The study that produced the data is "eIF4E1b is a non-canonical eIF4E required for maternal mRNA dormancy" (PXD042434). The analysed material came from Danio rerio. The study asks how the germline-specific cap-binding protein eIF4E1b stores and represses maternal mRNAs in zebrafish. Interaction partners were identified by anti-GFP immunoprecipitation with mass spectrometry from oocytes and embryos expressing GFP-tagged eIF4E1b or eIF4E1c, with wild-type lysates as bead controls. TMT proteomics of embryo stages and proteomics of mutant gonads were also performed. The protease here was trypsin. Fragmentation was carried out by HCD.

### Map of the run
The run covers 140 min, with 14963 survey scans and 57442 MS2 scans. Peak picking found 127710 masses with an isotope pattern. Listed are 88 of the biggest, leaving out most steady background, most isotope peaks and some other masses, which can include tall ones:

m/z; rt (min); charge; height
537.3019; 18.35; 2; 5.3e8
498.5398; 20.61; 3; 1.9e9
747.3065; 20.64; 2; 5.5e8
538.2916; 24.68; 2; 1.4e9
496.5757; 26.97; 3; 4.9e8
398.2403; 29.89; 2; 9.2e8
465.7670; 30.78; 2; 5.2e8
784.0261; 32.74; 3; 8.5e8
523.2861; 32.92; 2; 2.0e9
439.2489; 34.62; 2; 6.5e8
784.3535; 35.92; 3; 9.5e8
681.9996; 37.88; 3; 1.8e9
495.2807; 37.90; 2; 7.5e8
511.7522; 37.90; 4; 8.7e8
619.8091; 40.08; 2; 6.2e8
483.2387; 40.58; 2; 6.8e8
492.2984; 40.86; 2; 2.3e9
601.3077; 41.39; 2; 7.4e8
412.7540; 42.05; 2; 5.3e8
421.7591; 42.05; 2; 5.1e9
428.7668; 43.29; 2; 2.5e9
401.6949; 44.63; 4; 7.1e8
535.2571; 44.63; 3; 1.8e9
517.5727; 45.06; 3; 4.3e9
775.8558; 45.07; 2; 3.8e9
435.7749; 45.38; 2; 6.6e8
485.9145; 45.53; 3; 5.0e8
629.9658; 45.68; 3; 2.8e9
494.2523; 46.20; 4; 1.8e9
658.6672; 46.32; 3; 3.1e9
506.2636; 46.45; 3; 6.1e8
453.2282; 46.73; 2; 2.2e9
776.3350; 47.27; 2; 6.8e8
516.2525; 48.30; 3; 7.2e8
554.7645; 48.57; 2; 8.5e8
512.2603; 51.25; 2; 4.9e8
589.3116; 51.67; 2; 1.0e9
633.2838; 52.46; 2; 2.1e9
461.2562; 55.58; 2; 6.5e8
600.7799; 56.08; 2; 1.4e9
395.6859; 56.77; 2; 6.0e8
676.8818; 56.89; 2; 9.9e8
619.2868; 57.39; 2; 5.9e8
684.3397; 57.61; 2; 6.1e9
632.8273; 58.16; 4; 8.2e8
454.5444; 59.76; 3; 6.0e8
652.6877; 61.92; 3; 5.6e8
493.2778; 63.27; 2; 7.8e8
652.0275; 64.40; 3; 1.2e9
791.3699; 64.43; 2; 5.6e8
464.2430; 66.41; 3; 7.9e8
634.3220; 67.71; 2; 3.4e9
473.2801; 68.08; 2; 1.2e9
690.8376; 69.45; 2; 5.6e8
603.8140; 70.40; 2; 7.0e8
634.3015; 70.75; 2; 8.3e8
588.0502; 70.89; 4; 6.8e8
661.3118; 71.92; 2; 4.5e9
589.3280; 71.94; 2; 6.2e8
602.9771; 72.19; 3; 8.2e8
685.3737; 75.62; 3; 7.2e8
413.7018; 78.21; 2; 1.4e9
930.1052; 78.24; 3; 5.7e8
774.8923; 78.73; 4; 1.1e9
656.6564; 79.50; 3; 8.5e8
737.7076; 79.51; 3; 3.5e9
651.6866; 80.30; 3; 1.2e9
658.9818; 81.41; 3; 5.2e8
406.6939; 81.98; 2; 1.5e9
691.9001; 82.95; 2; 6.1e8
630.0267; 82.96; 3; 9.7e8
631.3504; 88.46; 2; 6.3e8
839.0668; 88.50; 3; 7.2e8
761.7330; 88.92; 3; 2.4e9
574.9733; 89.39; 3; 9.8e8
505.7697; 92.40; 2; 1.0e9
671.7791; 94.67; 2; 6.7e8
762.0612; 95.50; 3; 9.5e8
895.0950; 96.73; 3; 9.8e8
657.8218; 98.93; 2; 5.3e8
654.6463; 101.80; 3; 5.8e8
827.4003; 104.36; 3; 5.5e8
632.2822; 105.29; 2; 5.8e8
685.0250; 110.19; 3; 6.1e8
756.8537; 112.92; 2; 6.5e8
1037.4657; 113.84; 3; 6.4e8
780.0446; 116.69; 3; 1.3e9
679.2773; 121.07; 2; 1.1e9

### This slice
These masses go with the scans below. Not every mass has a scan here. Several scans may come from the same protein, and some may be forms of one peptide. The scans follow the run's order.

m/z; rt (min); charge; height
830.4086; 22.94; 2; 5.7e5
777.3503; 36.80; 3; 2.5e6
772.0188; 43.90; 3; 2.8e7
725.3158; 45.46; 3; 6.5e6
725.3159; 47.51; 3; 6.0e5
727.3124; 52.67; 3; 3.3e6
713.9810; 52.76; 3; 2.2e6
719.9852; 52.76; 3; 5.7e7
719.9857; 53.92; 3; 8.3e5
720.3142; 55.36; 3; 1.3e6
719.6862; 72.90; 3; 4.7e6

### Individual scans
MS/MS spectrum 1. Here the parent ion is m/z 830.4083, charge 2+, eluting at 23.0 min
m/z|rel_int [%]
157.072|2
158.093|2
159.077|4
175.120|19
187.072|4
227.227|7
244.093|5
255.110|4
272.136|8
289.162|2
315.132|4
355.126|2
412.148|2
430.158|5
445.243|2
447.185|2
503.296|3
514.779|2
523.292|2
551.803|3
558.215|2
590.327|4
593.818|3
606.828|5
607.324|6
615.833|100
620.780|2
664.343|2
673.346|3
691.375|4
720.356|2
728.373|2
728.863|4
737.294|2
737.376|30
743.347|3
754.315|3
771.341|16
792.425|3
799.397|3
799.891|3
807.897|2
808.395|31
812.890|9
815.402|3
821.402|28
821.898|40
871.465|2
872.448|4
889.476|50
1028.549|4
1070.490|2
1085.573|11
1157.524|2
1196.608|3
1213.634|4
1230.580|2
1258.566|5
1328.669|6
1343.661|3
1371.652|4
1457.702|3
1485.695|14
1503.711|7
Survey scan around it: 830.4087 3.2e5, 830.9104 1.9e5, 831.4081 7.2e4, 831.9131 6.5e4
Assignments: {"175.120": "y1", "289.162": "y2", "503.296": "y4", "590.327": "y5", "691.375": "y6", "792.425": "y7", "889.476": "y8", "445.243": "y8(2+)", "523.292": "y9(2+)", "551.803": "y10(2+)", "615.833": "y11(2+)", "673.346": "y12(2+)", "737.376": "y13(2+)", "187.072": "b2", "315.132": "b3", "430.158": "b4", "558.215": "b5", "771.341": "b7", "1070.490": "b10", "1157.524": "b11", "1258.566": "b12", "1371.652": "b13", "1485.695": "b14", "743.347": "b14(2+)", "158.093": "y1-NH3", "272.136": "y2-NH3", "871.465": "y8-H2O", "872.448": "y8-NH3", "1028.549": "y9-NH3", "514.779": "y9-NH3(2+)", "1085.573": "y10-NH3", "1213.634": "y11-NH3", "606.828": "y11-H2O(2+)", "607.324": "y11-NH3(2+)", "1328.669": "y12-NH3", "664.343": "y12-H2O(2+)", "728.373": "y13-H2O(2+)", "728.863": "y13-NH3(2+)", "412.148": "b4-H2O", "754.315": "b7-NH3", "620.780": "b12-H2O(2+)", "159.077": "a2", "1230.580": "a12", "1343.661": "a13", "1457.702": "a14", "821.402": "parent-H2O(2+)", "821.898": "parent-NH3(2+)", "244.093": "internal-QD"}
Sequence: GEQDQGRPTTSTLNR
Probability: 0.99
Lower-ranked matches: none in contention

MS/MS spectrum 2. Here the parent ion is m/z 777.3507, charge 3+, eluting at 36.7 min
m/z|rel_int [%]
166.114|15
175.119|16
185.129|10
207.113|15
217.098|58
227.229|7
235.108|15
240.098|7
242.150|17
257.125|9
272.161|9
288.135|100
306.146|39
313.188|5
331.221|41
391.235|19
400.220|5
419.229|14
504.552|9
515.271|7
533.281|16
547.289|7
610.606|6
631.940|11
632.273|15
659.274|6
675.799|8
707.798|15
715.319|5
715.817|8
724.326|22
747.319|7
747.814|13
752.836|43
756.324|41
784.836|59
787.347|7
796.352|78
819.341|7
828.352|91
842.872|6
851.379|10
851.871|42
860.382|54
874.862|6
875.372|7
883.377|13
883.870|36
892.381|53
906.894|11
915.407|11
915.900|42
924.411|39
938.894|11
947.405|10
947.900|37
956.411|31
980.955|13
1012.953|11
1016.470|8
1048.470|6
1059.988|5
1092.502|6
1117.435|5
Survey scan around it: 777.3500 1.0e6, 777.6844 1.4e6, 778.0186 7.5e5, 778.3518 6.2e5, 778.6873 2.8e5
Assignments: {"175.119": "y1", "331.221": "y2", "166.114": "y2(2+)", "533.281": "y4", "659.274": "y12(2+)", "707.798": "y13(2+)", "756.324": "y14(2+)", "784.836": "y15(2+)", "828.352": "y16(2+)", "892.381": "y17(2+)", "956.411": "y18(2+)", "1012.953": "y19(2+)", "1048.470": "y20(2+)", "235.108": "b2", "306.146": "b3", "419.229": "b4", "547.289": "b5", "515.271": "y4-H2O", "675.799": "y13-CH4SO(2+)", "724.326": "y14-CH4SO(2+)", "747.319": "y14-H2O(2+)", "747.814": "y14-NH3(2+)", "752.836": "y15-CH4SO(2+)", "796.352": "y16-CH4SO(2+)", "819.341": "y16-H2O(2+)", "860.382": "y17-CH4SO(2+)", "883.377": "y17-H2O(2+)", "883.870": "y17-NH3(2+)", "924.411": "y18-CH4SO(2+)", "947.405": "y18-H2O(2+)", "947.900": "y18-NH3(2+)", "980.955": "y19-CH4SO(2+)", "1016.470": "y20-CH4SO(2+)", "217.098": "b2-H2O", "288.135": "b3-H2O", "207.113": "a2", "391.235": "a4", "185.129": "internal-AL", "242.150": "internal-LQ", "257.125": "internal-QQ", "272.161": "internal-SAL", "313.188": "internal-ALQ", "400.220": "internal-SALQ"}
Sequence: FSALQQSGPPSSSSSSM(+15.99)DSDRR
Probability: 0.99
Lower-ranked matches: none in contention

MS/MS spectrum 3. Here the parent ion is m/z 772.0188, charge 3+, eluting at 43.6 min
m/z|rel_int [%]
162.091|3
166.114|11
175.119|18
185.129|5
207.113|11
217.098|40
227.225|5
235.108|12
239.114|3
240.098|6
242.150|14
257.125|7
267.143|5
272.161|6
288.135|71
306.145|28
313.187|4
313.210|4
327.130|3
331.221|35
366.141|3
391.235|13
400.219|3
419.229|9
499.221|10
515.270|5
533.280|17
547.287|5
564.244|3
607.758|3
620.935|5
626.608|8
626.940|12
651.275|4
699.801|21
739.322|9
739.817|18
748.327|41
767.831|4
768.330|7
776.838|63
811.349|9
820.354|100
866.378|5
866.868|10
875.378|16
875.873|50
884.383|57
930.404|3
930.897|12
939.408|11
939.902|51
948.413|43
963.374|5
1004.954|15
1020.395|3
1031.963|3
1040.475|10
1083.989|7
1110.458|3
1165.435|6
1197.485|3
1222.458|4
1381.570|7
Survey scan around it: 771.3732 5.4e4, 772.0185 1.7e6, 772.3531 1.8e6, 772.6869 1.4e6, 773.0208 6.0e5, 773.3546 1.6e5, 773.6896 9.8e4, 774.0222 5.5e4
Compared with scan 2, the neutral mass is about 16.00 Da lighter. The peaks in common include scan 2's b2, b3, b4, b5, y1, y2, y2(2+) and y4. Shifted by that mass, divided by the ion's charge: scan 2's y12(2+) to 651.275, y13(2+) to 699.801, y14(2+) to 748.327, y15(2+) to 776.838, y16(2+) to 820.354.
Assignments: {"175.119": "y1", "331.221": "y2", "166.114": "y2(2+)", "533.280": "y4", "267.143": "y4(2+)", "866.378": "y7", "564.244": "y10(2+)", "607.758": "y11(2+)", "651.275": "y12(2+)", "699.801": "y13(2+)", "748.327": "y14(2+)", "776.838": "y15(2+)", "820.354": "y16(2+)", "884.383": "y17(2+)", "948.413": "y18(2+)", "1004.954": "y19(2+)", "1040.475": "y20(2+)", "1083.989": "y21(2+)", "235.108": "b2", "306.145": "b3", "419.229": "b4", "547.287": "b5", "313.210": "y2-H2O", "515.270": "y4-H2O", "1110.458": "y10-NH3", "1197.485": "y11-NH3", "1381.570": "y13-NH3", "739.322": "y14-H2O(2+)", "739.817": "y14-NH3(2+)", "767.831": "y15-H2O(2+)", "768.330": "y15-NH3(2+)", "811.349": "y16-H2O(2+)", "875.378": "y17-H2O(2+)", "875.873": "y17-NH3(2+)", "939.408": "y18-H2O(2+)", "939.902": "y18-NH3(2+)", "1031.963": "y20-NH3(2+)", "217.098": "b2-H2O", "288.135": "b3-H2O", "207.113": "a2", "391.235": "a4", "185.129": "internal-AL", "242.150": "internal-LQ", "257.125": "internal-QQ", "272.161": "internal-SAL", "313.187": "internal-ALQ", "400.219": "internal-SALQ"}
Sequence: FSALQQSGPPSSSSSSMDSDRR
Probability: 0.99
Lower-ranked matches: none in contention

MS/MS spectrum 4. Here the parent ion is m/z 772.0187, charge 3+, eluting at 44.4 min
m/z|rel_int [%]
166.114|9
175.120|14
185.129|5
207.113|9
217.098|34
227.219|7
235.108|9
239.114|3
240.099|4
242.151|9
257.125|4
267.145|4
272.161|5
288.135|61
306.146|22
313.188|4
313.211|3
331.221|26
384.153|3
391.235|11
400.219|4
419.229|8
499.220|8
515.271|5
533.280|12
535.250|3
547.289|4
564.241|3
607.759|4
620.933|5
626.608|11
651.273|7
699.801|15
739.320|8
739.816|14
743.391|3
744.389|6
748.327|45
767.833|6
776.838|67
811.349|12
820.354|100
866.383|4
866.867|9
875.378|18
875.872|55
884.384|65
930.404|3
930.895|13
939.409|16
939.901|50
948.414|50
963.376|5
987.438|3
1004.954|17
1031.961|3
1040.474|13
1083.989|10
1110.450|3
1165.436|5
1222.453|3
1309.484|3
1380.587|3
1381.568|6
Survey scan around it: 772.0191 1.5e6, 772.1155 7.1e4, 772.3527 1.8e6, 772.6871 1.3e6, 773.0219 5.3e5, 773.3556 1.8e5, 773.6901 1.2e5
The same precursor as scan 3. Shared peaks include that scan's y14(2+), y15(2+), y16(2+), y17(2+), y18(2+), y19(2+), y20(2+) and y21(2+).
Assignments: {"175.120": "y1", "331.221": "y2", "166.114": "y2(2+)", "533.280": "y4", "267.145": "y4(2+)", "866.383": "y7", "564.241": "y10(2+)", "607.759": "y11(2+)", "651.273": "y12(2+)", "699.801": "y13(2+)", "748.327": "y14(2+)", "776.838": "y15(2+)", "820.354": "y16(2+)", "884.384": "y17(2+)", "948.414": "y18(2+)", "1004.954": "y19(2+)", "1040.474": "y20(2+)", "1083.989": "y21(2+)", "235.108": "b2", "306.146": "b3", "419.229": "b4", "547.289": "b5", "313.211": "y2-H2O", "515.271": "y4-H2O", "1110.450": "y10-NH3", "1380.587": "y13-H2O", "1381.568": "y13-NH3", "739.320": "y14-H2O(2+)", "739.816": "y14-NH3(2+)", "767.833": "y15-H2O(2+)", "811.349": "y16-H2O(2+)", "875.378": "y17-H2O(2+)", "875.872": "y17-NH3(2+)", "939.409": "y18-H2O(2+)", "939.901": "y18-NH3(2+)", "1031.961": "y20-NH3(2+)", "217.098": "b2-H2O", "288.135": "b3-H2O", "207.113": "a2", "391.235": "a4", "185.129": "internal-AL", "242.151": "internal-LQ", "257.125": "internal-QQ", "272.161": "internal-SAL", "313.188": "internal-ALQ", "400.219": "internal-SALQ"}
Sequence: FSALQQSGPPSSSSSSMDSDRR
Probability: 0.99
Lower-ranked matches: none in contention

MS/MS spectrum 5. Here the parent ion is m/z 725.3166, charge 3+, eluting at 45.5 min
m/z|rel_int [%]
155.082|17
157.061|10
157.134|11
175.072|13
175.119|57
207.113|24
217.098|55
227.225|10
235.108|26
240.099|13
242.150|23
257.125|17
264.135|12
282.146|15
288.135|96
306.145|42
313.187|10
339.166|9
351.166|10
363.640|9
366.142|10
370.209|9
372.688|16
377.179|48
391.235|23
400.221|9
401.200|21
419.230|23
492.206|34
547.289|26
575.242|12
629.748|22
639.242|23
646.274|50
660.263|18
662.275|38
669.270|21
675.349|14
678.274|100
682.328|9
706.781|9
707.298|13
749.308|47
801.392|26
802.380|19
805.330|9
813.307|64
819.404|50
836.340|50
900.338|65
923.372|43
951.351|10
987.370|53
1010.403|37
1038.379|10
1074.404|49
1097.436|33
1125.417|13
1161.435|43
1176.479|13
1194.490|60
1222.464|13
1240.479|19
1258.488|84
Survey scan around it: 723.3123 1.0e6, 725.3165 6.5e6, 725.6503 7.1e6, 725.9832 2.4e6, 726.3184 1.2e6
Relative to scan 2, the neutral mass is about 156.10 Da lighter. Shared peaks include scan 2's b2, b3, b4, b5 and y1. Moved by the same mass, divided by the ion's charge: that scan's y4 to 377.179 (y3 here), y13(2+) to 629.748 (y12(2+) here), y14(2+) to 678.274 (y13(2+) here), y15(2+) to 706.781 (y14(2+) here).
Assignments: {"175.119": "y1", "377.179": "y3", "492.206": "y4", "639.242": "y5", "363.640": "y6(2+)", "813.307": "y7", "900.338": "y8", "987.370": "y9", "1074.404": "y10", "1161.435": "y11", "1258.488": "y12", "629.748": "y12(2+)", "678.274": "y13(2+)", "706.781": "y14(2+)", "235.108": "b2", "306.145": "b3", "419.230": "b4", "547.289": "b5", "675.349": "b6", "819.404": "b8", "575.242": "y5-CH4SO", "662.275": "y6-CH4SO", "749.308": "y7-CH4SO", "836.340": "y8-CH4SO", "923.372": "y9-CH4SO", "1010.403": "y10-CH4SO", "1097.436": "y11-CH4SO", "1194.490": "y12-CH4SO", "1240.479": "y12-H2O", "646.274": "y13-CH4SO(2+)", "669.270": "y13-H2O(2+)", "805.330": "y16-H2O(2+)", "217.098": "b2-H2O", "288.135": "b3-H2O", "801.392": "b8-H2O", "802.380": "b8-NH3", "207.113": "a2", "391.235": "a4", "155.082": "internal-GP", "157.061": "internal-SS-H2O", "175.072": "internal-SS", "242.150": "internal-LQ", "257.125": "internal-QQ", "264.135": "internal-PPS-H2O", "282.146": "internal-PPS", "313.187": "internal-ALQ", "339.166": "internal-SGPP", "370.209": "internal-LQQ", "400.221": "internal-SALQ"}
Sequence: FSALQQSGPPSSSSSSM(+15.99)DSDR
Probability: 0.99
Lower-ranked matches: none in contention

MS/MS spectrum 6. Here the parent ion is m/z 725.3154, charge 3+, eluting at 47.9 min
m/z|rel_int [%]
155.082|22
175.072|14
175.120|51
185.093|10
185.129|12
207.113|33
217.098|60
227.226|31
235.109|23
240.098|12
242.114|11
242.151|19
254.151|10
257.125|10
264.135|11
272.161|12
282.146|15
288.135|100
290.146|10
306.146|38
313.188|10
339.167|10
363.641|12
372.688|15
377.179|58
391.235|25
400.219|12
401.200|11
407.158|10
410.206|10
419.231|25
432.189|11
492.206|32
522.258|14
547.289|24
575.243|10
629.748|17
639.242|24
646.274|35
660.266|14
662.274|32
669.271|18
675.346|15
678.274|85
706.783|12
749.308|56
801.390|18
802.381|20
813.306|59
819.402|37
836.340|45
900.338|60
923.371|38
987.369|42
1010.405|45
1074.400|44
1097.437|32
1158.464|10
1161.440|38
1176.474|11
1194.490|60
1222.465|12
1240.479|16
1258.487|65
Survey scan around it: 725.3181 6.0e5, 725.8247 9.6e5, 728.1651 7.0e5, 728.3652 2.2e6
Same precursor as scan 5, but 2 min later. The peaks in common include that scan's y8, y9, y10, y11, y12, y12(2+), y13(2+) and y14(2+).
Assignments: {"175.120": "y1", "290.146": "y2", "377.179": "y3", "492.206": "y4", "639.242": "y5", "363.641": "y6(2+)", "813.306": "y7", "407.158": "y7(2+)", "900.338": "y8", "987.369": "y9", "1074.400": "y10", "1161.440": "y11", "1258.487": "y12", "629.748": "y12(2+)", "678.274": "y13(2+)", "706.783": "y14(2+)", "235.109": "b2", "306.146": "b3", "419.231": "b4", "547.289": "b5", "675.346": "b6", "819.402": "b8", "575.243": "y5-CH4SO", "662.274": "y6-CH4SO", "749.308": "y7-CH4SO", "836.340": "y8-CH4SO", "923.371": "y9-CH4SO", "1010.405": "y10-CH4SO", "1097.437": "y11-CH4SO", "1194.490": "y12-CH4SO", "1240.479": "y12-H2O", "646.274": "y13-CH4SO(2+)", "669.271": "y13-H2O(2+)", "217.098": "b2-H2O", "288.135": "b3-H2O", "801.390": "b8-H2O", "802.381": "b8-NH3", "207.113": "a2", "391.235": "a4", "155.082": "internal-GP", "175.072": "internal-SS", "185.093": "internal-PS", "185.129": "internal-AL", "242.114": "internal-SGP", "242.151": "internal-LQ", "254.151": "internal-SAL-H2O", "257.125": "internal-QQ", "264.135": "internal-PPS-H2O", "272.161": "internal-SAL", "282.146": "internal-PPS", "313.188": "internal-ALQ", "339.167": "internal-SGPP", "400.219": "internal-SALQ"}
Sequence: FSALQQSGPPSSSSSSM(+15.99)DSDR
Probability: 0.99
Lower-ranked matches: none in contention

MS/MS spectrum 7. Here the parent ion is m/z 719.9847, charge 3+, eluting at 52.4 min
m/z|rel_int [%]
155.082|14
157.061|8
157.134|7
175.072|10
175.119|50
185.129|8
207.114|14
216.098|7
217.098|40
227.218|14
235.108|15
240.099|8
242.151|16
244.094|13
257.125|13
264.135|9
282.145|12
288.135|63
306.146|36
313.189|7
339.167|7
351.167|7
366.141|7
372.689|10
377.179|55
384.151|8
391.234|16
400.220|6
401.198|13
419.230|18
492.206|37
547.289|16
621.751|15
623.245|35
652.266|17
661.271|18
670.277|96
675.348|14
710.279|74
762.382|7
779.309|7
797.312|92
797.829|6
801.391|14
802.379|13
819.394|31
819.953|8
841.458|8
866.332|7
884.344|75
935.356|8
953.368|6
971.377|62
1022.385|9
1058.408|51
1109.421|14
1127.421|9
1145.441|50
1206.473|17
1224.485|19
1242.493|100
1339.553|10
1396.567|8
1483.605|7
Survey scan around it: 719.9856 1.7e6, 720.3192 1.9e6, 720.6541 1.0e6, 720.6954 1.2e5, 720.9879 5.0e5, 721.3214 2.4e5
Against scan 6, this peptide measures about 15.99 Da lighter. Recurring here: scan 6's b2, b3, b4, b5, b6, y1, y3 and y4. Shifted by that mass: that scan's y5 to 623.245, y7 to 797.312, y8 to 884.344, y9 to 971.377, y10 to 1058.408.
Assignments: {"175.119": "y1", "377.179": "y3", "492.206": "y4", "623.245": "y5", "710.279": "y6", "797.312": "y7", "884.344": "y8", "971.377": "y9", "1058.408": "y10", "1145.441": "y11", "1242.493": "y12", "621.751": "y12(2+)", "1339.553": "y13", "670.277": "y13(2+)", "1396.567": "y14", "1483.605": "y15", "235.108": "b2", "306.146": "b3", "419.230": "b4", "547.289": "b5", "675.348": "b6", "762.382": "b7", "779.309": "y7-H2O", "866.332": "y8-H2O", "953.368": "y9-H2O", "1127.421": "y11-H2O", "1224.485": "y12-H2O", "661.271": "y13-H2O(2+)", "217.098": "b2-H2O", "288.135": "b3-H2O", "801.391": "b8-H2O", "802.379": "b8-NH3", "207.114": "a2", "391.234": "a4", "155.082": "internal-GP", "157.061": "internal-SS-H2O", "157.134": "internal-AL-CO", "175.072": "internal-SS", "185.129": "internal-AL", "216.098": "internal-QS", "242.151": "internal-LQ", "257.125": "internal-QQ", "264.135": "internal-PPS-H2O", "282.145": "internal-PPS", "313.189": "internal-ALQ", "339.167": "internal-SGPP", "400.220": "internal-SALQ"}
Sequence: FSALQQSGPPSSSSSSMDSDR
Probability: 0.99
Lower-ranked matches: none in contention

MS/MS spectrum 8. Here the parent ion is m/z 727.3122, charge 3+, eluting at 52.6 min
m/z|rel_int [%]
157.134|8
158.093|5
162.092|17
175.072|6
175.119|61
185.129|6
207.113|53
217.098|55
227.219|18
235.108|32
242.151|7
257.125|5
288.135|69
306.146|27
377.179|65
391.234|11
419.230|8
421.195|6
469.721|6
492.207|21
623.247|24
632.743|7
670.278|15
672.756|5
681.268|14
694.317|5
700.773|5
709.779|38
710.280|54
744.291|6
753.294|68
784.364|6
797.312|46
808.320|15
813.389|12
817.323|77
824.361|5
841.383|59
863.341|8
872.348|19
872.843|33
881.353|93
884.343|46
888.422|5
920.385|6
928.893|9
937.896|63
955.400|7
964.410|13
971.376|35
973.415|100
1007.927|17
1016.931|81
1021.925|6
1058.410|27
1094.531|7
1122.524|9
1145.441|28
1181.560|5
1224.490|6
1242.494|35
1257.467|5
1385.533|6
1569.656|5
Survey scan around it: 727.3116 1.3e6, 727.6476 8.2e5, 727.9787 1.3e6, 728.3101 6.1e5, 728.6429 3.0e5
Assignments: none
Sequence: no peptide assigned

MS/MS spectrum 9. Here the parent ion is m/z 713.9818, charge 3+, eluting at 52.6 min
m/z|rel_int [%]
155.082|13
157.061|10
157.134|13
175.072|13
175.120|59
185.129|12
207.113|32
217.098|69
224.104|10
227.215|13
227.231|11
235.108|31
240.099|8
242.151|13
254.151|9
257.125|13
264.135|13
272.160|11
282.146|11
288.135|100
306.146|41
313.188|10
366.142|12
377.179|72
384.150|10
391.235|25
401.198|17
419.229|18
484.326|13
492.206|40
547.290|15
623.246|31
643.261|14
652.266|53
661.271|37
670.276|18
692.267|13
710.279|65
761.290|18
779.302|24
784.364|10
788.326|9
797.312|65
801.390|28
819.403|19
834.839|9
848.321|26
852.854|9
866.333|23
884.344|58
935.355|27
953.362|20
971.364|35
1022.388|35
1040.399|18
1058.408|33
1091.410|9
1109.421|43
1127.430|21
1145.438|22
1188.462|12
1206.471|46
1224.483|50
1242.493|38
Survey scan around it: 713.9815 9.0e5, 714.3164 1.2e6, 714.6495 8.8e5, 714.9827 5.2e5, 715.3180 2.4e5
Assignments: none
Sequence: not identified

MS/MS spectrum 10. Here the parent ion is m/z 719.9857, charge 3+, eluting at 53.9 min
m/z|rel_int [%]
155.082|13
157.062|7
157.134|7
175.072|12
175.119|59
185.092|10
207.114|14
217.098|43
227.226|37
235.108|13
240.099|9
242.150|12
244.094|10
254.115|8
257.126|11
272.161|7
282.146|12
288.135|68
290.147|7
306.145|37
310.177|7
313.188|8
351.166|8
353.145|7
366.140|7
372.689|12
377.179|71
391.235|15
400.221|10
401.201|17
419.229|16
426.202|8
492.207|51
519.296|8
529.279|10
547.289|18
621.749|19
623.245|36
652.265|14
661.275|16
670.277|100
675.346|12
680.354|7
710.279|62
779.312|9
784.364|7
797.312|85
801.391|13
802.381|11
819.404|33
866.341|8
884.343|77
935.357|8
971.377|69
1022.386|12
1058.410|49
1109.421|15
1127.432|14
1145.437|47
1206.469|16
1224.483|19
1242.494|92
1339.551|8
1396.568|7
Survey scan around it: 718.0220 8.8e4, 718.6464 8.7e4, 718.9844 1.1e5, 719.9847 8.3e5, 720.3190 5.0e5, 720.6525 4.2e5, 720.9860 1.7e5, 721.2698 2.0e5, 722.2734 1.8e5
Same precursor as scan 7, but 2 min later. Recurring here: that scan's y9, y10, y11, y12, y12(2+), y13, y13(2+) and y14.
Assignments: {"175.119": "y1", "290.147": "y2", "377.179": "y3", "492.207": "y4", "623.245": "y5", "710.279": "y6", "797.312": "y7", "884.343": "y8", "971.377": "y9", "1058.410": "y10", "1145.437": "y11", "1242.494": "y12", "621.749": "y12(2+)", "1339.551": "y13", "670.277": "y13(2+)", "1396.568": "y14", "235.108": "b2", "306.145": "b3", "419.229": "b4", "547.289": "b5", "675.346": "b6", "819.404": "b8", "866.341": "y8-H2O", "1127.432": "y11-H2O", "1224.483": "y12-H2O", "661.275": "y13-H2O(2+)", "217.098": "b2-H2O", "288.135": "b3-H2O", "529.279": "b5-H2O", "801.391": "b8-H2O", "802.381": "b8-NH3", "207.114": "a2", "391.235": "a4", "519.296": "a5", "155.082": "internal-GP", "157.062": "internal-SS-H2O", "175.072": "internal-SS", "185.092": "internal-PS", "242.150": "internal-LQ", "257.126": "internal-QQ", "272.161": "internal-SAL", "282.146": "internal-PPS", "313.188": "internal-ALQ", "400.221": "internal-SALQ"}
Sequence: FSALQQSGPPSSSSSSMDSDR
Probability: 0.99
Lower-ranked matches: none in contention

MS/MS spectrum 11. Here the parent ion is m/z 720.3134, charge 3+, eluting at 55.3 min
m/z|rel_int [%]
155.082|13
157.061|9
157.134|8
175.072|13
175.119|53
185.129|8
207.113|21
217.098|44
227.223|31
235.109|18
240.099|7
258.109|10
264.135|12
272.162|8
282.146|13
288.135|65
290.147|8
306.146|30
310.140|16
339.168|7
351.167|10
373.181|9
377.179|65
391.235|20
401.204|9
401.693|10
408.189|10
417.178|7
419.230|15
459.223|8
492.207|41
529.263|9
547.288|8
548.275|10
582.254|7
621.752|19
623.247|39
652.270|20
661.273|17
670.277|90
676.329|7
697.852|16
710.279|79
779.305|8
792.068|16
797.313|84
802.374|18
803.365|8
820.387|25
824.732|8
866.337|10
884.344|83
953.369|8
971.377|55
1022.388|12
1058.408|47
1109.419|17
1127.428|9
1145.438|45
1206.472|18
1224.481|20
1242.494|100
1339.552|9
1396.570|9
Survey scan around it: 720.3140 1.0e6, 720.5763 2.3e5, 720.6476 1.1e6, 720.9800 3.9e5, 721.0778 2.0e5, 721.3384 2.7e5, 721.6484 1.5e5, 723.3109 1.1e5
Relative to scan 10, this peptide measures about 0.98 Da heavier. The peaks in common include that scan's y9, y10, y11, y12, y12(2+), y13, y13(2+) and y14. Moved by the same mass: that scan's b6 to 676.329, b8 to 820.387.
Assignments: {"175.119": "y1", "290.147": "y2", "377.179": "y3", "492.207": "y4", "623.247": "y5", "710.279": "y6", "797.313": "y7", "884.344": "y8", "971.377": "y9", "1058.408": "y10", "1145.438": "y11", "1242.494": "y12", "621.752": "y12(2+)", "1339.552": "y13", "670.277": "y13(2+)", "1396.570": "y14", "235.109": "b2", "306.146": "b3", "419.230": "b4", "547.288": "b5", "676.329": "b6", "820.387": "b8", "779.305": "y7-H2O", "866.337": "y8-H2O", "953.369": "y9-H2O", "1127.428": "y11-H2O", "1224.481": "y12-H2O", "661.273": "y13-H2O(2+)", "217.098": "b2-H2O", "288.135": "b3-H2O", "802.374": "b8-H2O", "803.365": "b8-NH3", "207.113": "a2", "391.235": "a4", "155.082": "internal-GP", "157.061": "internal-SS-H2O", "157.134": "internal-AL-CO", "175.072": "internal-SS", "185.129": "internal-AL", "258.109": "internal-QQ(+0.98)", "264.135": "internal-PPS-H2O", "272.162": "internal-SAL", "282.146": "internal-PPS", "339.168": "internal-SGPP"}
Sequence: FSALQQ(+0.98)SGPPSSSSSSMDSDR
Probability: 0.55
Lower-ranked matches: FSALQ(+0.98)QSGPPSSSSSSMDSDR [0.45]

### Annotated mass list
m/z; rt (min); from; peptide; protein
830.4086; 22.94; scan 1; GEQDQGRPTTSTLNR; eif4g1a
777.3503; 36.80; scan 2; FSALQQSGPPSSSSSSM(+15.99)DSDRR; eif4g1a
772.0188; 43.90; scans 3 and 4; FSALQQSGPPSSSSSSMDSDRR; eif4g1a
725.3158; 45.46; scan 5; FSALQQSGPPSSSSSSM(+15.99)DSDR; eif4g1a
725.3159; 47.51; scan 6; FSALQQSGPPSSSSSSM(+15.99)DSDR; eif4g1a
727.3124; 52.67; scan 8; no label; -
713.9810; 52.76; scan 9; no label; -
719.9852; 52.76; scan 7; FSALQQSGPPSSSSSSMDSDR; eif4g1a
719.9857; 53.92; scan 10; FSALQQSGPPSSSSSSMDSDR; eif4g1a
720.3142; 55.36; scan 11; FSALQQ(+0.98)SGPPSSSSSSMDSDR (site uncertain); eif4g1a
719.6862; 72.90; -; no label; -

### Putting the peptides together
- Scans 1, 2, 3, 4, 5, 6, 7, 10 and 11: 3 peptides of Eukaryotic translation initiation factor 4 gamma 1a isoform X1 (eif4g1a, A0A8M3B020). These scans cover residues 1134-1170 of its 1640 residues.